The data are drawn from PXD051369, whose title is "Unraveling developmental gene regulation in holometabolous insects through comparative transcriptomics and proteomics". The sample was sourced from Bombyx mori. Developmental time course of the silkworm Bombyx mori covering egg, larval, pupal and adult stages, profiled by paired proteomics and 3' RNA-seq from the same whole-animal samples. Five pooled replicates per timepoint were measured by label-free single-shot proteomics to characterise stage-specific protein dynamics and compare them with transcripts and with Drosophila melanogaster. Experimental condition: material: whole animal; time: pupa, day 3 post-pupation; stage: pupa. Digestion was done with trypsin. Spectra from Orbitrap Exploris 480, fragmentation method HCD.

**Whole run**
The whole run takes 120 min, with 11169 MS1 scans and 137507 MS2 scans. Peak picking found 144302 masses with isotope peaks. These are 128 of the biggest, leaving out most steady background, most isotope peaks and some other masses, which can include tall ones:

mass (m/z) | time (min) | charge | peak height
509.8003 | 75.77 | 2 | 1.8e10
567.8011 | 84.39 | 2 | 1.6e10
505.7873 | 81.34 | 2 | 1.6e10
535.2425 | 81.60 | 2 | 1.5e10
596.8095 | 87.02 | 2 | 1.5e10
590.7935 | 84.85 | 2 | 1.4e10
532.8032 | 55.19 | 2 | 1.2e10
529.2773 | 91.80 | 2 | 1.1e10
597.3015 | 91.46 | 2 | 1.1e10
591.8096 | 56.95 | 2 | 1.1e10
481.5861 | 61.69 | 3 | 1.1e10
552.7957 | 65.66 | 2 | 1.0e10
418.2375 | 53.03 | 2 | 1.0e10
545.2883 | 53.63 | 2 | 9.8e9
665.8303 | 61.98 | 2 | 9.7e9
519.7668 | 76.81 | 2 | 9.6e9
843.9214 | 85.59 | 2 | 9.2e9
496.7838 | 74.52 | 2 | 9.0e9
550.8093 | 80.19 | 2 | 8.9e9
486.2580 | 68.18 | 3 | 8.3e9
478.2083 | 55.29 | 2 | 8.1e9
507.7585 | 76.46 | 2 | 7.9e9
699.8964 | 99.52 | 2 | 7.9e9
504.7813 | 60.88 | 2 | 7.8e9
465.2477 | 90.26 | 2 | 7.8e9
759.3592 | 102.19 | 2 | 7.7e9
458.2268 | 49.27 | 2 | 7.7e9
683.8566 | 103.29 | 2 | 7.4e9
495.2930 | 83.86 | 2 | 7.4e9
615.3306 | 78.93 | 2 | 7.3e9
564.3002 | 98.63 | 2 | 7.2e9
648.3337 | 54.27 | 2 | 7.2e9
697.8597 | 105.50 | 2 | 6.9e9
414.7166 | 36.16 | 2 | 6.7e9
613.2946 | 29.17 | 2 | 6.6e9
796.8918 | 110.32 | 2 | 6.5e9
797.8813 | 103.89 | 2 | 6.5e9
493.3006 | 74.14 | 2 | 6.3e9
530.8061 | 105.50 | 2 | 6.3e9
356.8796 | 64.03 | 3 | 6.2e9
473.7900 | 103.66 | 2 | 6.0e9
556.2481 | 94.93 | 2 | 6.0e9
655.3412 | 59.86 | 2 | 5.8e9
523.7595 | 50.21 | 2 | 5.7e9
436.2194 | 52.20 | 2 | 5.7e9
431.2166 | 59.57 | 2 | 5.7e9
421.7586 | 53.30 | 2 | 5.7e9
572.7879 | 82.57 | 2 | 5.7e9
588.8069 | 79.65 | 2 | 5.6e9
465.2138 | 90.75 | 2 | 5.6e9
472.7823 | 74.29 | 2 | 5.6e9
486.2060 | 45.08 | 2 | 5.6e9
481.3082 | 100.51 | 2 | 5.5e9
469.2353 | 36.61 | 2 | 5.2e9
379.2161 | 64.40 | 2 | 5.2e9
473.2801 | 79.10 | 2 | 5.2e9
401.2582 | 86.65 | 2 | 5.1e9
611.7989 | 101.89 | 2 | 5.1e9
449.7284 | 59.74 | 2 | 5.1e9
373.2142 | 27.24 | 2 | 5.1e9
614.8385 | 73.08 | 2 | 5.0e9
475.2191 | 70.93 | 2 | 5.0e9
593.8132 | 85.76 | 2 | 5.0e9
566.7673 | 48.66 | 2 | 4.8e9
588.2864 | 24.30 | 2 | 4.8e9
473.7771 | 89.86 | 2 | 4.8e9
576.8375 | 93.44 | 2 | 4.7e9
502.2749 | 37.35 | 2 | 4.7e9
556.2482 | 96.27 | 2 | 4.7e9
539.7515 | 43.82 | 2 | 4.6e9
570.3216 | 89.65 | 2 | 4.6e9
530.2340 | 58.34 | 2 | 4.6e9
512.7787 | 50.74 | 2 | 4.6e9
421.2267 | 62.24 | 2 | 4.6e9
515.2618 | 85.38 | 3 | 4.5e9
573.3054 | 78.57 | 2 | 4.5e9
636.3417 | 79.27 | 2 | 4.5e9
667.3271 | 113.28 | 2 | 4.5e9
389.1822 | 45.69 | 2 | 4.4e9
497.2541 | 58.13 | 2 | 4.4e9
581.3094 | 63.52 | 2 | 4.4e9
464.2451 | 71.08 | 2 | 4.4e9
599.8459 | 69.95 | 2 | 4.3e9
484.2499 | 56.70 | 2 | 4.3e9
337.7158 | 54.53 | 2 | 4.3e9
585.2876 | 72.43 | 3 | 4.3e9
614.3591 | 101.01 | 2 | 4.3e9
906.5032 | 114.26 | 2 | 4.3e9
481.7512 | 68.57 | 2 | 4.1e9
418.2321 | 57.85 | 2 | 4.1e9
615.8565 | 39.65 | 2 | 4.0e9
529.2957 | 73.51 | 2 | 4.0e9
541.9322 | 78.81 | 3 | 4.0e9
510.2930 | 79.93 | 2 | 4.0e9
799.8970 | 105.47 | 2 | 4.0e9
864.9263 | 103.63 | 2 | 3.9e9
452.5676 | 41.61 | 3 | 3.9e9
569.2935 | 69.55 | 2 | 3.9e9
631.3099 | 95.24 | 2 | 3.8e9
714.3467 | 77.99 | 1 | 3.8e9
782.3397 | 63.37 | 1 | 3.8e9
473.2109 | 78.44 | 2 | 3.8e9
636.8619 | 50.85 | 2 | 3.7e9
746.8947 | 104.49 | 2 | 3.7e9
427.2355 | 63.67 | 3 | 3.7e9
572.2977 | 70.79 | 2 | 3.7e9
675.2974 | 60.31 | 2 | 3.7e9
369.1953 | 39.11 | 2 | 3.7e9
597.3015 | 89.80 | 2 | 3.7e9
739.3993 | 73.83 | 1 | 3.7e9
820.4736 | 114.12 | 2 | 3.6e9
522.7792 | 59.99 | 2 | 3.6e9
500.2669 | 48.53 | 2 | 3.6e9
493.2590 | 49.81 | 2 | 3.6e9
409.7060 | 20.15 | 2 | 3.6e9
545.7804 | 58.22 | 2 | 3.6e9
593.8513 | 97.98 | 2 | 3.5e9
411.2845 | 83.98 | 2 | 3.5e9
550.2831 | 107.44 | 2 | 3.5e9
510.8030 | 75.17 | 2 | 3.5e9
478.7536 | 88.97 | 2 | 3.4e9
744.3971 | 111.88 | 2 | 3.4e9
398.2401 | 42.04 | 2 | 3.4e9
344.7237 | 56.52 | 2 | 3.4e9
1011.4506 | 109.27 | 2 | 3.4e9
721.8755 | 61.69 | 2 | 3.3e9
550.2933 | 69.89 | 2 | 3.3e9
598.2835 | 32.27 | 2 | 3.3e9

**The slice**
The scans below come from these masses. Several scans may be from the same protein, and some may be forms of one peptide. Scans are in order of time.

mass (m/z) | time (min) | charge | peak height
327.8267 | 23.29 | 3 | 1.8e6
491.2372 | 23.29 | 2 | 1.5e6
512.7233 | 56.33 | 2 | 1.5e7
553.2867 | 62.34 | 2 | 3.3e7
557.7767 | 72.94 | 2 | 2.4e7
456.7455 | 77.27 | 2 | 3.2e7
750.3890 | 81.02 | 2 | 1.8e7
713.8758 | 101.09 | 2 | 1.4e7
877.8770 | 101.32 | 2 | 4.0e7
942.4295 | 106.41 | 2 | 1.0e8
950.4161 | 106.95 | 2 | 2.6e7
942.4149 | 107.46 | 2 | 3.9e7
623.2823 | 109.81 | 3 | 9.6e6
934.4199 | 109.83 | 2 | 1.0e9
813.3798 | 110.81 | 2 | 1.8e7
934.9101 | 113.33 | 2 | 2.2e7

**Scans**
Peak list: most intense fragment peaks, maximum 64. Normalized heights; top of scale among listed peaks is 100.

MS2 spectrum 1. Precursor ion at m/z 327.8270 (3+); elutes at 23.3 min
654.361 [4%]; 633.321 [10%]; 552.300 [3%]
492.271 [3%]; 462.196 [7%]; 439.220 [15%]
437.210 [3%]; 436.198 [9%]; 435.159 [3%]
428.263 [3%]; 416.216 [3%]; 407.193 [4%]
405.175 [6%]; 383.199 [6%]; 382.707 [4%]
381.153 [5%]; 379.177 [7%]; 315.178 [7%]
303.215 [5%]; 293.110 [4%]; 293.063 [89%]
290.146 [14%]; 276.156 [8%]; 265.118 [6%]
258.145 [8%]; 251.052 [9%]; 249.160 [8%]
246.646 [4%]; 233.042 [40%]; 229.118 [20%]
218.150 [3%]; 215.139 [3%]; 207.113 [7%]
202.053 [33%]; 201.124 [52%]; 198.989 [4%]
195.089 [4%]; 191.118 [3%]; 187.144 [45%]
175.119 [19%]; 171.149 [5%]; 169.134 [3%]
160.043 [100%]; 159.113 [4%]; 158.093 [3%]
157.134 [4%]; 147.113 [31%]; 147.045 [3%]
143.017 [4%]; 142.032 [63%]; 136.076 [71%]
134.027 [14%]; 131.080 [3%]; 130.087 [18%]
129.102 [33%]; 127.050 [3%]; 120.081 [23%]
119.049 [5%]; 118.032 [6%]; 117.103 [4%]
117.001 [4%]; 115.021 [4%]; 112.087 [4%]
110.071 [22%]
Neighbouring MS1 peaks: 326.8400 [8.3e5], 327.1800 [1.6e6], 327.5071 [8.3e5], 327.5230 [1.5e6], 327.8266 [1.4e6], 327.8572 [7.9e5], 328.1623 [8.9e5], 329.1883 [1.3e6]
Possible identities: {"YKDLGDDR": 0.90}
From: cGMP-dependent protein kinase (Q8ST45)
Peak identities:
112.087: imm R-NH3
136.076: imm Y
158.093: y1-NH3
175.119: y1
290.146: y2
405.175: y3
407.193: b3
462.196: y4

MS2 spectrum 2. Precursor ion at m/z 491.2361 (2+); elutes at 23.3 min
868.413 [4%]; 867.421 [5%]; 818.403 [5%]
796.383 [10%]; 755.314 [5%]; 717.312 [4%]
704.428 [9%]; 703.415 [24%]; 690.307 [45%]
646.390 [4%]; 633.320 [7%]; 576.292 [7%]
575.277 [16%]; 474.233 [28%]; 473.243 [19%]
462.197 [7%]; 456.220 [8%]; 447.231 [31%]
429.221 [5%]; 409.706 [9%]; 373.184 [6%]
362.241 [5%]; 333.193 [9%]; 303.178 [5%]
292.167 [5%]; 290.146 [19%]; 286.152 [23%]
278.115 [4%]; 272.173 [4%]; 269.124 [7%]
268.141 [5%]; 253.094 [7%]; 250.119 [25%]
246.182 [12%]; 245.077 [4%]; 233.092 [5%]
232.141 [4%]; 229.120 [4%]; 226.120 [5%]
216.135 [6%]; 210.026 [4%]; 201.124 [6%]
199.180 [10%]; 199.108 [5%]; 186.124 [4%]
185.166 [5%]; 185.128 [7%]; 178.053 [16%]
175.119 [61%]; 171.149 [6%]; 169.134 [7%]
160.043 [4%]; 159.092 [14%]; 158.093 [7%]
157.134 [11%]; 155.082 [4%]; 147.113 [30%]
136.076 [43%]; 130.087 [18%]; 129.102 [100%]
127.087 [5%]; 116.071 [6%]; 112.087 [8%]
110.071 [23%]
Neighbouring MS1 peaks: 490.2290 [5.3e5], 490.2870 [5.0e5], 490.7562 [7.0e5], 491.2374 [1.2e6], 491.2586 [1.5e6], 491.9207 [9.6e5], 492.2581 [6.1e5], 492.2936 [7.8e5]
The same neutral mass as scan 1, in a different charge state and at about the same time. The peaks in common include scan 1's y1, y2 and y4.
Possible identities: {"YKDLGDDR": 0.99}
From: cGMP-dependent protein kinase (Q8ST45)
Peak identities:
112.087: imm R-NH3
136.076: imm Y
158.093: y1-NH3
175.119: y1
290.146: y2
292.167: b2
409.706: y7++
462.197: y4
575.277: y5
690.307: y6
818.403: y7

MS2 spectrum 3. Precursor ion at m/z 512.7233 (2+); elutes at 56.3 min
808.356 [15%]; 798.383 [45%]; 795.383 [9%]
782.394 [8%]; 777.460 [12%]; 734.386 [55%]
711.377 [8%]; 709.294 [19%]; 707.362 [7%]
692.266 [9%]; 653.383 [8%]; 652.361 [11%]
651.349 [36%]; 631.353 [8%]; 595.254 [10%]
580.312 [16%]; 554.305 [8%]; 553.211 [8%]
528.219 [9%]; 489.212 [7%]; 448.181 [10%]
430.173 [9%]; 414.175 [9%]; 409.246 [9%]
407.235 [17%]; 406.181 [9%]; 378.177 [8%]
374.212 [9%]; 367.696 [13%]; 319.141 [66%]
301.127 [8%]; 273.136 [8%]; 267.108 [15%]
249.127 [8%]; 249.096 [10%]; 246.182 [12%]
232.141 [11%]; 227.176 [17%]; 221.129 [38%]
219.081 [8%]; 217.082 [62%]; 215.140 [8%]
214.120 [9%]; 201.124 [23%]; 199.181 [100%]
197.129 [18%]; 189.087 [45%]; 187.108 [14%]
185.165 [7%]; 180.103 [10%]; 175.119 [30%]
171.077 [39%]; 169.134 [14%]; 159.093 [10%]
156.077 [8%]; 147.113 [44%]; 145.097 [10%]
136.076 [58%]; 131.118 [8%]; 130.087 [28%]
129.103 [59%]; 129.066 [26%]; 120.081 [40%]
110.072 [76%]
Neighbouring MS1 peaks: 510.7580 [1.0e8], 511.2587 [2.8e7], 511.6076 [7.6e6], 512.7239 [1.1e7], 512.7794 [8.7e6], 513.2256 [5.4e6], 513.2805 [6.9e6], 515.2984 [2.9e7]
Possible identities: {"TDVNFEHY": 0.99}
From: 30K protein 24 (101735775, H9B457)
Peak identities:
110.072: imm H
120.081: imm F
136.076: imm Y
189.087: a2
217.082: b2
301.127: y2-H2O
319.141: y2
414.175: internal FEH
430.173: y3-H2O
448.181: y3
528.219: internal NFEH
595.254: y4
692.266: y5-NH3
709.294: y5
808.356: y6

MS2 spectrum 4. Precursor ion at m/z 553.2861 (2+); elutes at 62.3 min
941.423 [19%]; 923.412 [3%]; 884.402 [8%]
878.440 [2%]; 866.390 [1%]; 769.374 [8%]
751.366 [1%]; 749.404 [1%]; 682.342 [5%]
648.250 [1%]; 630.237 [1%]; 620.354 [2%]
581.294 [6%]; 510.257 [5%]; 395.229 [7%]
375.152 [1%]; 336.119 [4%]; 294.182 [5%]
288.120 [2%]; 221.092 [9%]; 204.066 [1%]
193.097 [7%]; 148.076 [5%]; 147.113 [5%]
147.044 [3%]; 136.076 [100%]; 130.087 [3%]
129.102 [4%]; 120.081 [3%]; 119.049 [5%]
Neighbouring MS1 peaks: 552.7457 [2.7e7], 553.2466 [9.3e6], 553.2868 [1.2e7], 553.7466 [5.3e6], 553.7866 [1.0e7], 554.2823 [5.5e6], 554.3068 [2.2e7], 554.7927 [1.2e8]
Possible identities: {"LNEEFANLR": 0.90}
From: cGMP-dependent protein kinase (Q8ST45)
Peak identities:
120.081: imm F
620.354: y5
749.404: y6
878.440: y7

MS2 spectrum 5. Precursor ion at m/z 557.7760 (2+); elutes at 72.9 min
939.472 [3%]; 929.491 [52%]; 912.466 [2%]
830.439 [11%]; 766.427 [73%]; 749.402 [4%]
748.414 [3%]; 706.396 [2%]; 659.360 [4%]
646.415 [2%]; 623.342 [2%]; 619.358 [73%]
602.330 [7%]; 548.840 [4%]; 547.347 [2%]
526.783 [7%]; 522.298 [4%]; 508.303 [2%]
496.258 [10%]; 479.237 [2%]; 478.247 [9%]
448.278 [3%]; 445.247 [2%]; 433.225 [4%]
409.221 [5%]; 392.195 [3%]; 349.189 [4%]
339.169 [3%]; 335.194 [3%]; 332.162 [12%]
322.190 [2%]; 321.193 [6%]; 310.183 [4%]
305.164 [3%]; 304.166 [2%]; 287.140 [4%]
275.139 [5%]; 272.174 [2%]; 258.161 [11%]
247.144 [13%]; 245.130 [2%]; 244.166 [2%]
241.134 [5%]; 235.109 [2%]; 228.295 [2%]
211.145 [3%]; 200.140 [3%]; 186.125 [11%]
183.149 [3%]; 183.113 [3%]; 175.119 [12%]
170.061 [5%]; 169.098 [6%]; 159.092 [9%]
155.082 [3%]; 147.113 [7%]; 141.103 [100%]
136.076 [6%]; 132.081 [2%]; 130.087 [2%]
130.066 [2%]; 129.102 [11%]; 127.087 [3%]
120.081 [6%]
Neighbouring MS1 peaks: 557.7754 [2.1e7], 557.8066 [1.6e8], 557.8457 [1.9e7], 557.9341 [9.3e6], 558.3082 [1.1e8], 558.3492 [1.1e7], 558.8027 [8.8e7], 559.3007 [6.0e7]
Possible identities: {"QAEYTDFLK": 0.90}
From: cGMP-dependent protein kinase (Q8ST45)
Peak identities:
120.081: imm F
129.102: y1-H2O
130.087: y1-NH3
136.076: imm Y
147.113: y1
522.298: y4
623.342: y5
Apparently also in the isolation window: QVQLVVITSK (2+, m/z 557.85): y3 335.194, y4 448.278, y5 547.347, y6 646.415

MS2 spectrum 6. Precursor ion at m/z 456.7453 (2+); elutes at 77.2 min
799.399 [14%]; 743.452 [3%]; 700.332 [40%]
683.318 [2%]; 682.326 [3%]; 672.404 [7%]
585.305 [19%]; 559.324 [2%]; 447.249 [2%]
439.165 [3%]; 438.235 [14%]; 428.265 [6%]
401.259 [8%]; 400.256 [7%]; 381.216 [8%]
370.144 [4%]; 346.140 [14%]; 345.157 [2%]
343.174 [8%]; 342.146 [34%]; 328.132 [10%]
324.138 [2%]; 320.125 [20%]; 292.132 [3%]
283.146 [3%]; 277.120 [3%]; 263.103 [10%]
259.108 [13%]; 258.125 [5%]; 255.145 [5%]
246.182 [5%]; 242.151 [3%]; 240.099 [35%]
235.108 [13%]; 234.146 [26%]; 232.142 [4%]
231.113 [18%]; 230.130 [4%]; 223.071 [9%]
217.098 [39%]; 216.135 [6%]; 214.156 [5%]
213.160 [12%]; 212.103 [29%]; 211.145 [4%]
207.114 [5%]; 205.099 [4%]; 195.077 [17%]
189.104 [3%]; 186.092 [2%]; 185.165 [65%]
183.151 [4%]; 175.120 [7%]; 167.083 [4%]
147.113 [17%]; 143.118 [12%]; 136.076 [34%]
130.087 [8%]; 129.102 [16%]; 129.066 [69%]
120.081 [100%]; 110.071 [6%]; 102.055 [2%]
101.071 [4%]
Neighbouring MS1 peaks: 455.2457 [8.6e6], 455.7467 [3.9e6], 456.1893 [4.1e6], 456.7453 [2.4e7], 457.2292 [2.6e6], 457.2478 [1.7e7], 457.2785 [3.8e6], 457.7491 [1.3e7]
Possible identities: {"LVDFGFSK": 0.99}
From: cGMP-dependent protein kinase (Q8ST45)
Peak identities:
120.081: imm F
129.102: y1-H2O
130.087: y1-NH3
147.113: y1
185.165: a2
213.160: b2
216.135: y2-H2O
234.146: y2
292.132: internal GFS
320.125: internal DFG
381.216: y3
438.235: y4
585.305: y5
682.326: y6-H2O
700.332: y6
799.399: y7

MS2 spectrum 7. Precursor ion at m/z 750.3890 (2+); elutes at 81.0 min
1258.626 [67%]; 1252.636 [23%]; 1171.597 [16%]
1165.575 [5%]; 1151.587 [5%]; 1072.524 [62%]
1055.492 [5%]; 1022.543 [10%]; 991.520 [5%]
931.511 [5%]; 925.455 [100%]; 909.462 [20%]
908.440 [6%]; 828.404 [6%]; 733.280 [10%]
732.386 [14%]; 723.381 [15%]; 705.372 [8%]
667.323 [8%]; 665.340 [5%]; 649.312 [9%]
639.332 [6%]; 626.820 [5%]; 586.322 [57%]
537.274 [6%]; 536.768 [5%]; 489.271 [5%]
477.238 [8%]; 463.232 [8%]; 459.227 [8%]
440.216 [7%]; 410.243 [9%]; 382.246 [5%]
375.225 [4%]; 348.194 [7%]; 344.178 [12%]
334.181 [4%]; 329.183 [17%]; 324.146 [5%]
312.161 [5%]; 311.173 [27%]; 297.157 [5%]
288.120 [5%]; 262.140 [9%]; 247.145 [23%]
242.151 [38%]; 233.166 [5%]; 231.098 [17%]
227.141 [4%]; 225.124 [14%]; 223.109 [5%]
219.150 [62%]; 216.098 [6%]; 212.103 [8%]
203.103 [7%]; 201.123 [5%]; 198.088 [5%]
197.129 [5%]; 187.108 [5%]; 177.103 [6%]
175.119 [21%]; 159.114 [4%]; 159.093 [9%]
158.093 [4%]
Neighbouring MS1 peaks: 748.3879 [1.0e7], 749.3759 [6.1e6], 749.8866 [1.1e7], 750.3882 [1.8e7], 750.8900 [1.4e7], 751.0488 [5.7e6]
Possible identities: {"LQSVFPYQQYAR": 0.99}
From: cGMP-dependent protein kinase (Q8ST45)
Peak identities:
158.093: y1-NH3
159.114: internal SV-CO
175.119: y1
187.108: internal SV
198.088: internal QS-H2O
216.098: internal QS
219.150: internal VF-CO
225.124: b2-NH3
242.151: b2
247.145: internal VF
311.173: b3-H2O
329.183: b3
410.243: b4-H2O
463.232: y7++
536.768: y8++
537.274: y4
665.340: y5
828.404: y6
925.455: y7
1055.492: y8-NH3
1072.524: y8
1171.597: y9
1258.626: y10

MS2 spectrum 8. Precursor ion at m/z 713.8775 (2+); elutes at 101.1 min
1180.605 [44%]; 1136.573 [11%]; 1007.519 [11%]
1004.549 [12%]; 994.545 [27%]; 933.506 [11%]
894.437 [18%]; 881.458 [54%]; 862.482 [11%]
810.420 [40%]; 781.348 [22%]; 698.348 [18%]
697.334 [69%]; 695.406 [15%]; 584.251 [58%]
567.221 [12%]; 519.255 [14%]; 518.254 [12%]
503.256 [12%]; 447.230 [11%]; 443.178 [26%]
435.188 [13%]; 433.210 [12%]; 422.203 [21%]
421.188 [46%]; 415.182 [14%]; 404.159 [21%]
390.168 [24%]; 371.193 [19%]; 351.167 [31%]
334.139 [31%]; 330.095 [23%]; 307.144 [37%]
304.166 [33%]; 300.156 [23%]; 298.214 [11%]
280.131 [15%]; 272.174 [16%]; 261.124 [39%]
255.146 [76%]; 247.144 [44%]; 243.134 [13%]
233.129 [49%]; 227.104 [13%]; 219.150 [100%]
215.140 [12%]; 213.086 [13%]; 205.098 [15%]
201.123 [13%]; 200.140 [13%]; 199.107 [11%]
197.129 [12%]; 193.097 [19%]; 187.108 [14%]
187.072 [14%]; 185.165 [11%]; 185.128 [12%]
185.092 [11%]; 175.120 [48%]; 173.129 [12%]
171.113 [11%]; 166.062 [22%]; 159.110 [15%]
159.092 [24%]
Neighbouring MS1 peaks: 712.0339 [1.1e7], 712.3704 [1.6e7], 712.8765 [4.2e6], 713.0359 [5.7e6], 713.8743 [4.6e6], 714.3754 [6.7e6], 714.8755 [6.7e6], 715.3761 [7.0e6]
Possible identities: {"VFGELAILYNC[Carbamidomethyl]K": 0.99}
From: cGMP-dependent protein kinase (Q8ST45)
Peak identities:
219.150: a2
247.144: b2
298.214: internal LAI
300.156: internal GEL
304.166: b3
307.144: y2
334.139: internal FGE
371.193: internal GELA
404.159: y3-NH3
421.188: y3
433.210: b4
567.221: y4-NH3
584.251: y4
697.334: y5
810.420: y6
881.458: y7
994.545: y8
1180.605: y10

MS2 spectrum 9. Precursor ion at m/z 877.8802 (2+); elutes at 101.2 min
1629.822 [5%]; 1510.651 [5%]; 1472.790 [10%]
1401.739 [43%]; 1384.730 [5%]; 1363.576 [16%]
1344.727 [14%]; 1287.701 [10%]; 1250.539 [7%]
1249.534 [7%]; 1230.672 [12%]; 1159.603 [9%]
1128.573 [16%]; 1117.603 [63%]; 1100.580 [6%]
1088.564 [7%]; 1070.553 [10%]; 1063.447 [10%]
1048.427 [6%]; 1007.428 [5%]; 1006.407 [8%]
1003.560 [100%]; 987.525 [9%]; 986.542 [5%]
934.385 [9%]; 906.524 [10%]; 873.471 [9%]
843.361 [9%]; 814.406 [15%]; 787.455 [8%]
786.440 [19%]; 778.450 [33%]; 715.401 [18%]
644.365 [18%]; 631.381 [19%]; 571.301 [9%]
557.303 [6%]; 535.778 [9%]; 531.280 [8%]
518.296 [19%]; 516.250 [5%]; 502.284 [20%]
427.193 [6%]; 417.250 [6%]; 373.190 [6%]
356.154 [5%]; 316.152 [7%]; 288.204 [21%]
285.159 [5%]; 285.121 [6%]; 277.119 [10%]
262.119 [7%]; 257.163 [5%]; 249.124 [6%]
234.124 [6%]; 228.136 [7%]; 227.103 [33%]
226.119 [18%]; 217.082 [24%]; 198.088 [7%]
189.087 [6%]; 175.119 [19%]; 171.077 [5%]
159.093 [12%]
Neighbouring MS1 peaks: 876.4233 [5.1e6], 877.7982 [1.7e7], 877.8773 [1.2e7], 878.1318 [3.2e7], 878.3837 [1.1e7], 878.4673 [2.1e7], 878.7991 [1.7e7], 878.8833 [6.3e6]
Possible identities: {"TDVNFEHYGWNFEP": 0.99}
From: 30K protein 24 (101735775, H9B457)
Peak identities:
159.093: imm W
189.087: a2
217.082: b2
227.103: y2-H2O
316.152: b3
843.361: b7
1063.447: b9
1249.534: b10
1250.539: b10 isotope
1363.576: b11
1510.651: b12

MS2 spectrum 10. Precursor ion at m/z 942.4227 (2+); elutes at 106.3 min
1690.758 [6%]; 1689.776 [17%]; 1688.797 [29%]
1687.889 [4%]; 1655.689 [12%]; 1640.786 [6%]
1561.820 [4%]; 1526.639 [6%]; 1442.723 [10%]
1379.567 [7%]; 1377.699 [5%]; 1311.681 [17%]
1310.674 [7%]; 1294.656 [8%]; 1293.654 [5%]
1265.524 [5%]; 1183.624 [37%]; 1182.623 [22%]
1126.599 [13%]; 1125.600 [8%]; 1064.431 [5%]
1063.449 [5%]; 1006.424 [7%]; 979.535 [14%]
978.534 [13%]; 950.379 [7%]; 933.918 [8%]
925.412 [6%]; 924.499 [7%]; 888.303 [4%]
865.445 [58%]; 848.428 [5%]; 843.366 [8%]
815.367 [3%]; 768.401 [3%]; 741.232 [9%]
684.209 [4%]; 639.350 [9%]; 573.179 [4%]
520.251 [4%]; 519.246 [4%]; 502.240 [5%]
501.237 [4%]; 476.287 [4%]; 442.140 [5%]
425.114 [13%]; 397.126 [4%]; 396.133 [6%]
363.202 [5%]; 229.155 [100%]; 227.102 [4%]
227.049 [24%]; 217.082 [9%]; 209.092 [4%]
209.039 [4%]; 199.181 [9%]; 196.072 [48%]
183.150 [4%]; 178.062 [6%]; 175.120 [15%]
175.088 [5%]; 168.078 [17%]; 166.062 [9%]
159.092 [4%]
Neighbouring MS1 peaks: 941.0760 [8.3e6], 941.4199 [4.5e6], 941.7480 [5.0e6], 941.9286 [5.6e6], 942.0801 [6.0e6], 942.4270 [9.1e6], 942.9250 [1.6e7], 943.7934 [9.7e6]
Compared with scan 9, this peptide measures about 129.09 Da heavier. Recurring here: scan 9's b2, b7 and b9.
Possible identities: {"TDVNFEHYGW[Oxidation]NFEPL": 0.90}
From: 30K protein 24 (101735775, H9B457)
Peak identities:
159.092: imm W
217.082: b2
229.155: y2
815.367: a7
843.366: b7
1006.424: b8
1063.449: b9
1265.524: b10
1379.567: b11
1526.639: b12
1655.689: b13

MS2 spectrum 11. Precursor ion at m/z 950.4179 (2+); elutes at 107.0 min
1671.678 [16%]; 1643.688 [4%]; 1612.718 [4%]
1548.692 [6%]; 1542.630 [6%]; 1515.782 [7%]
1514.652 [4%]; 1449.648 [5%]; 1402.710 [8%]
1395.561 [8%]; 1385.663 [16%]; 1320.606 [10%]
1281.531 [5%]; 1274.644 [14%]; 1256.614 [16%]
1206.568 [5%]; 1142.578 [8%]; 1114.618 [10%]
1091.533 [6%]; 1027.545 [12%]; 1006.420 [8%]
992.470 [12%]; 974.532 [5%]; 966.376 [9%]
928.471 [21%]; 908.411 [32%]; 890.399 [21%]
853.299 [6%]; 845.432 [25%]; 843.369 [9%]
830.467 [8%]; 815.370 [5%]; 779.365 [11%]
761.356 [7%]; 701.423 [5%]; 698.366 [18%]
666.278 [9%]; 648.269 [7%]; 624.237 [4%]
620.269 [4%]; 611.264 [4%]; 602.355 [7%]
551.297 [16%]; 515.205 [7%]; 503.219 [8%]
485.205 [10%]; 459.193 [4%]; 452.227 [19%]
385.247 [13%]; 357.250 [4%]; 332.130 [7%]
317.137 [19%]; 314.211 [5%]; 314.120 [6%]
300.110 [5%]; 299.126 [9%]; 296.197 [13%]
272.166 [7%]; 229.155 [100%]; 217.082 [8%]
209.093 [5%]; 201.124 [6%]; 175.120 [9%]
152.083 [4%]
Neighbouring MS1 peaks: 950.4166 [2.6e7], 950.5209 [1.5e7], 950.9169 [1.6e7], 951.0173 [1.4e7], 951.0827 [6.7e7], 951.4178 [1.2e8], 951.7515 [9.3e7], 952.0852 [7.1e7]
Against scan 10, this peptide measures about 15.99 Da heavier. Recurring here: that scan's b2, b7, b8 and y2. Shifted by that mass: scan 10's b10 to 1281.531, b11 to 1395.561, b12 to 1542.630, b13 to 1671.678.
Possible identities: {"TDVNFEHYGW[Dioxidation]NFEPL": 0.85, "anything else": 0.15}
From: 30K protein 24 (101735775, H9B457)
Peak identities:
217.082: b2
229.155: y2
815.370: a7
843.369: b7
1006.420: b8
1281.531: b10
1395.561: b11
1542.630: b12
1643.688: a13
1671.678: b13

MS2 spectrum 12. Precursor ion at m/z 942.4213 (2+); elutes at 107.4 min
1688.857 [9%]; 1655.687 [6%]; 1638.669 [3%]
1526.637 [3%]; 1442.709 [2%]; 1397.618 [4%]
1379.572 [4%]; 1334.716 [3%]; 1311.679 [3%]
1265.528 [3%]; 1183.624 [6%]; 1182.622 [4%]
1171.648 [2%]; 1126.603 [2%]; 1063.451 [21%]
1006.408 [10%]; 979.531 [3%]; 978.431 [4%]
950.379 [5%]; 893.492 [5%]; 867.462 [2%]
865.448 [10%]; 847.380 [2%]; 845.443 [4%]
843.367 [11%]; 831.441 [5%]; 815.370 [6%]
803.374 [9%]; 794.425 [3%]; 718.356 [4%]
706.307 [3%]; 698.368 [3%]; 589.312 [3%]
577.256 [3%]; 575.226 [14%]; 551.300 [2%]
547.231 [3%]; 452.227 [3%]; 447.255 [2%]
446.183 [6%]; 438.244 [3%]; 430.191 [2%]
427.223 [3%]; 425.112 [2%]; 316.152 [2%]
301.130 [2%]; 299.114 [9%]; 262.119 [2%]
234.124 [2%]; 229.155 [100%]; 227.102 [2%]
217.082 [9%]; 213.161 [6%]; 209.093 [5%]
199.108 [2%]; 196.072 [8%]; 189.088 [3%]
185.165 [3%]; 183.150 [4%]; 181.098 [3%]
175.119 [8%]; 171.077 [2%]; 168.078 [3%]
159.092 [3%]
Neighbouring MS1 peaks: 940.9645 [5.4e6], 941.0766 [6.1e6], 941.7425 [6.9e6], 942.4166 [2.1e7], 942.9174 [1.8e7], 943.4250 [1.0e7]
Same precursor as scan 10. Recurring here: scan 10's b2, b7, b9, b10, b11, b12, b13 and y2.
Possible identities: {"TDVNFEHYGW[Oxidation]NFEPL": 0.90}
From: 30K protein 24 (101735775, H9B457)
Peak identities:
159.092: imm W
189.088: a2
199.108: internal EP-CO
209.093: internal EP-H2O
217.082: b2
227.102: internal EP
229.155: y2
234.124: internal NF-CO
262.119: internal NF
301.130: internal HY
316.152: b3
430.191: b4
577.256: b5
706.307: b6
803.374: y6-H2O
815.370: a7
843.367: b7
1063.451: b9
1265.528: b10
1379.572: b11
1526.637: b12
1638.669: b13-NH3
1655.687: b13

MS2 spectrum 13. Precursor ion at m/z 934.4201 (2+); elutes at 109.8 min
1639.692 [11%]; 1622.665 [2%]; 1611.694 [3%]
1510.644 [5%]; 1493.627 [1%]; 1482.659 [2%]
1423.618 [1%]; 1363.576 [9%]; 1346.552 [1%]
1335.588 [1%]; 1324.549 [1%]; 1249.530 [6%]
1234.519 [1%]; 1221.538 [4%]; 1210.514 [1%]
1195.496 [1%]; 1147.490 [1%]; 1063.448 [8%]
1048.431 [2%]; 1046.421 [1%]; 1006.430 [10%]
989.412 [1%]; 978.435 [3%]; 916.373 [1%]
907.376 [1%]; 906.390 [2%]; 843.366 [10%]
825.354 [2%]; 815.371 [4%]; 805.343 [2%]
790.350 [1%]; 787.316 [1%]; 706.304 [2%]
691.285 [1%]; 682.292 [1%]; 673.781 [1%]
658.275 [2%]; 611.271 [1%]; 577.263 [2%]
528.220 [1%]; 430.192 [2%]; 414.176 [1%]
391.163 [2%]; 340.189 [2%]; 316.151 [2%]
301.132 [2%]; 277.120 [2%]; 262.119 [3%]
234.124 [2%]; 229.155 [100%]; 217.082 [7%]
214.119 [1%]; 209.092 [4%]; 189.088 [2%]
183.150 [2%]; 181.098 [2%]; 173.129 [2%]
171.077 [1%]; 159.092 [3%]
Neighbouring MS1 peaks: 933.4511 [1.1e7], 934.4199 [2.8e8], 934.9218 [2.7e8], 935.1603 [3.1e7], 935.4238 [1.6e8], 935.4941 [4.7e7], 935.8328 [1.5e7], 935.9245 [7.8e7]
Compared with scan 12, this peptide measures about 16.00 Da lighter. Recurring here: scan 12's b2, b3, b4, b5, b6, b7, b9 and y2. Shifted by that mass: scan 12's b10 to 1249.530, b11 to 1363.576, b12 to 1510.644, b13 to 1639.692.
Possible identities: {"TDVNFEHYGWNFEPL": 0.99}
From: 30K protein 24 (101735775, H9B457)
Peak identities:
159.092: imm W
189.088: a2
214.119: internal VN
217.082: b2
229.155: y2
234.124: internal NF-CO
262.119: internal NF
277.120: internal FE
301.132: internal HY
316.151: b3
340.189: y3-H2O
391.163: internal NFE
414.176: internal FEH
430.192: b4
528.220: internal NFEH
577.263: b5
673.781: b11-NH3++
682.292: b11++
706.304: b6
815.371: a7
825.354: b7-H2O
843.366: b7
978.435: a8
1006.430: b8
1046.421: b9-NH3
1063.448: b9
1221.538: a10
1249.530: b10
1335.588: a11
1346.552: b11-NH3
1363.576: b11
1493.627: b12-NH3
1510.644: b12
1611.694: a13
1622.665: b13-NH3
1639.692: b13

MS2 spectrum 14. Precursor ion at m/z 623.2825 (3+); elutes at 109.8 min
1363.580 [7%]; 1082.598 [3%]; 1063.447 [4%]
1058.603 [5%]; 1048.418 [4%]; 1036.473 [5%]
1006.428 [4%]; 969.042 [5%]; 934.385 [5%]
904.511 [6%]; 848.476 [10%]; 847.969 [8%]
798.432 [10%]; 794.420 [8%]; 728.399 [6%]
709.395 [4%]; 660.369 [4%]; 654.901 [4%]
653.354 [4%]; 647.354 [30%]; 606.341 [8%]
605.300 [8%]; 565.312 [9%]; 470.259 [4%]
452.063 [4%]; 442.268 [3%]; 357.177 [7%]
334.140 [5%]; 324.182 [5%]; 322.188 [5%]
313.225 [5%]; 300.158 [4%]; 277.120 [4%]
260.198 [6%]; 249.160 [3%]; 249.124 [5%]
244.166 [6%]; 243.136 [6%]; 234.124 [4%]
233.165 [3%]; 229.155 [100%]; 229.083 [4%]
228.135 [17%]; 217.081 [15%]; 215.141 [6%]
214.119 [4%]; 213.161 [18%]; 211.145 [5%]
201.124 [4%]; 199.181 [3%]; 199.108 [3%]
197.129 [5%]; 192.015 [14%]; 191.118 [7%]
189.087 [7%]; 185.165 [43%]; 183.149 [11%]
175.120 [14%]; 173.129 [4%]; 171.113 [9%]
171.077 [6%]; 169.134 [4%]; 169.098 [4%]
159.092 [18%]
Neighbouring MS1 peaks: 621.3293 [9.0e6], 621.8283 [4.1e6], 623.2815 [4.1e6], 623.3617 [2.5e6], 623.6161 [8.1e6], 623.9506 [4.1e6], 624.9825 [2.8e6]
The same neutral mass as scan 13, at another charge and at about the same time. Shared peaks include scan 13's b2, b8, b9, b11 and y2.
Possible identities: {"TDVNFEHYGWNFEPL": 0.90}
From: 30K protein 24 (101735775, H9B457)
Peak identities:
159.092: imm W
189.087: a2
211.145: y2-H2O
217.081: b2
229.155: y2
1006.428: b8
1063.447: b9
1363.580: b11

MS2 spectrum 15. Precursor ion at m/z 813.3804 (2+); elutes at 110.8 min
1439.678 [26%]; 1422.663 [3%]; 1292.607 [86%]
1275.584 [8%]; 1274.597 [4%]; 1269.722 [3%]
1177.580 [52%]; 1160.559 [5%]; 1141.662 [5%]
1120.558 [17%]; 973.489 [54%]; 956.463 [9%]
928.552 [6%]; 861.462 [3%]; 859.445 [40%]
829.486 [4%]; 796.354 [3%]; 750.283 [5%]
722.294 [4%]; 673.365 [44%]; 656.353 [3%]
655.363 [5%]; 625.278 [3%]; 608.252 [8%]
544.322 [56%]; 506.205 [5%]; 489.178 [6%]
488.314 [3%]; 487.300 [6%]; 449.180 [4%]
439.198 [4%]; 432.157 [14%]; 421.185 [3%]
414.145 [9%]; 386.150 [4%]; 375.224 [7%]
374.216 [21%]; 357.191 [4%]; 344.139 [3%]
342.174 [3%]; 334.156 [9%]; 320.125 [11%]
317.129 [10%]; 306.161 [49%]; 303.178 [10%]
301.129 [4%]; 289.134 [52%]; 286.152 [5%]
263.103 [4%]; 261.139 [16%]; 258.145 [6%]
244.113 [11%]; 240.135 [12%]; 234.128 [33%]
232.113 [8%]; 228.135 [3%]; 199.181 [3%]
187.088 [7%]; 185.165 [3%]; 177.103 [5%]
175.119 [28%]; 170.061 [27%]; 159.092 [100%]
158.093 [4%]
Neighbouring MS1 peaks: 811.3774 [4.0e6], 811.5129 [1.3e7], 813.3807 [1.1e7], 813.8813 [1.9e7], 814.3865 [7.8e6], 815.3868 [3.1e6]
Possible identities: {"WFDGFNWEGLAQR": 0.99}
From: cGMP-dependent protein kinase (Q8ST45)
Peak identities:
158.093: y1-NH3
159.092: imm W
175.119: y1
263.103: internal FD
286.152: y2-NH3
301.129: internal NW
303.178: y2
306.161: a2
320.125: internal FDG
334.156: b2
357.191: y3-NH3
374.216: y3
421.185: a3
449.180: b3
487.300: y4
506.205: b4
544.322: y5
673.365: y6
859.445: y7
956.463: y8-NH3
973.489: y8
1120.558: y9
1160.559: y10-NH3
1177.580: y10
1274.597: y11-H2O
1275.584: y11-NH3
1292.607: y11
1439.678: y12

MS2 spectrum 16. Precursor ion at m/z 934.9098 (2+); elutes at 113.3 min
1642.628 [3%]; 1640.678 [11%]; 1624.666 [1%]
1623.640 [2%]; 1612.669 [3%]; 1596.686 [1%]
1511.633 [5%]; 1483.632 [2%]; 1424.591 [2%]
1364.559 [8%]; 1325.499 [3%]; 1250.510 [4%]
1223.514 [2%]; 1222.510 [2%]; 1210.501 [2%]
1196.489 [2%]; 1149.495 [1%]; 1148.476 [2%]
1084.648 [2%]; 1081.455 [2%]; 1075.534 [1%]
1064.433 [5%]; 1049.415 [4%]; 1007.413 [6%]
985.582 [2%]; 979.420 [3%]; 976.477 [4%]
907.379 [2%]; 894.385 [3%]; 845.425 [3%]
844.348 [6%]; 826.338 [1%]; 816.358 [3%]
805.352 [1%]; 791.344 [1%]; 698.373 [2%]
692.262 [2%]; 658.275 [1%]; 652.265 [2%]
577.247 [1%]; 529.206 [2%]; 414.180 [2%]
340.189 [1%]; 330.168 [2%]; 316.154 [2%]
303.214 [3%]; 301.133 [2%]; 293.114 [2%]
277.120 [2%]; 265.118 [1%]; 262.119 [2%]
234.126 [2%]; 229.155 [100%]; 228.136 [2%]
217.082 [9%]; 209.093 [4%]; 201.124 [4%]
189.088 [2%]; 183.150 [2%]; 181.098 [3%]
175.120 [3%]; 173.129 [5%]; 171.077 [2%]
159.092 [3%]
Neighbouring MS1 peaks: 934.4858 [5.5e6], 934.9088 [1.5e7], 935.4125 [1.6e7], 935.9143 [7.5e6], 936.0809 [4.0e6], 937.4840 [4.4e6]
Against scan 14, the neutral mass is about 0.98 Da heavier. The peaks in common include that scan's b2 and y2. Shifted by that mass: that scan's b8 to 1007.413, b9 to 1064.433, b11 to 1364.559.
Possible identities: {"TDVN[Deamidated]FEHYGWNFEPL": 0.95}
From: 30K protein 24 (101735775, H9B457)
Peak identities:
159.092: imm W
189.088: a2
217.082: b2
229.155: y2
234.126: internal NF-CO
262.119: internal NF
277.120: internal FE
316.154: b3
340.189: y3-H2O
414.180: internal FEH
529.206: internal N[Deamidated]FEH
816.358: a7
826.338: b7-H2O
844.348: b7
979.420: a8
1007.413: b8
1064.433: b9
1250.510: b10
1364.559: b11
1483.632: a12
1511.633: b12
1612.669: a13
1623.640: b13-NH3
1640.678: b13

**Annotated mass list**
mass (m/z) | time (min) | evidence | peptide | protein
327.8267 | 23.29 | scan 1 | YKDLGDDR | cGMP-dependent protein kinase (Q8ST45)
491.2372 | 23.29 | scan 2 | YKDLGDDR | cGMP-dependent protein kinase (Q8ST45)
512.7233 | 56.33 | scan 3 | TDVNFEHY | 30K protein 24 (H9B457)
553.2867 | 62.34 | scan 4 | LNEEFANLR | cGMP-dependent protein kinase (Q8ST45)
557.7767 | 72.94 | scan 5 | QAEYTDFLK | cGMP-dependent protein kinase (Q8ST45)
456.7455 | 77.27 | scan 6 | LVDFGFSK | cGMP-dependent protein kinase (Q8ST45)
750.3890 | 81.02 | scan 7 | LQSVFPYQQYAR | cGMP-dependent protein kinase (Q8ST45)
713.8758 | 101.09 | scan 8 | VFGELAILYNC[Carbamidomethyl]K | cGMP-dependent protein kinase (Q8ST45)
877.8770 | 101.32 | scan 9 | TDVNFEHYGWNFEP | 30K protein 24 (H9B457)
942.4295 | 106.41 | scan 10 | TDVNFEHYGW[Oxidation]NFEPL | 30K protein 24 (H9B457)
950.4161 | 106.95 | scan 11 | TDVNFEHYGW[Dioxidation]NFEPL | 30K protein 24 (H9B457)
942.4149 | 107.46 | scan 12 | TDVNFEHYGW[Oxidation]NFEPL | 30K protein 24 (H9B457)
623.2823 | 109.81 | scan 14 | TDVNFEHYGWNFEPL | 30K protein 24 (H9B457)
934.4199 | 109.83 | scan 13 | TDVNFEHYGWNFEPL | 30K protein 24 (H9B457)
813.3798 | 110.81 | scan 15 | WFDGFNWEGLAQR | cGMP-dependent protein kinase (Q8ST45)
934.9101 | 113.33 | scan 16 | TDVN[Deamidated]FEHYGWNFEPL | 30K protein 24 (H9B457)

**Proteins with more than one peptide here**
- Scans 1, 2, 4, 5, 6, 7, 8 and 15: 7 peptides of cGMP-dependent protein kinase (Q8ST45). These scans cover residues 113-124, 239-250, 283-291, 411-418, 421-429, 573-580 and 691-703 of its 744 residues.
- Scans 3, 9, 10, 11, 12, 13, 14 and 16: 3 peptides of 30K protein 24 (101735775, H9B457). These scans cover residues 230-244 of its 244 residues.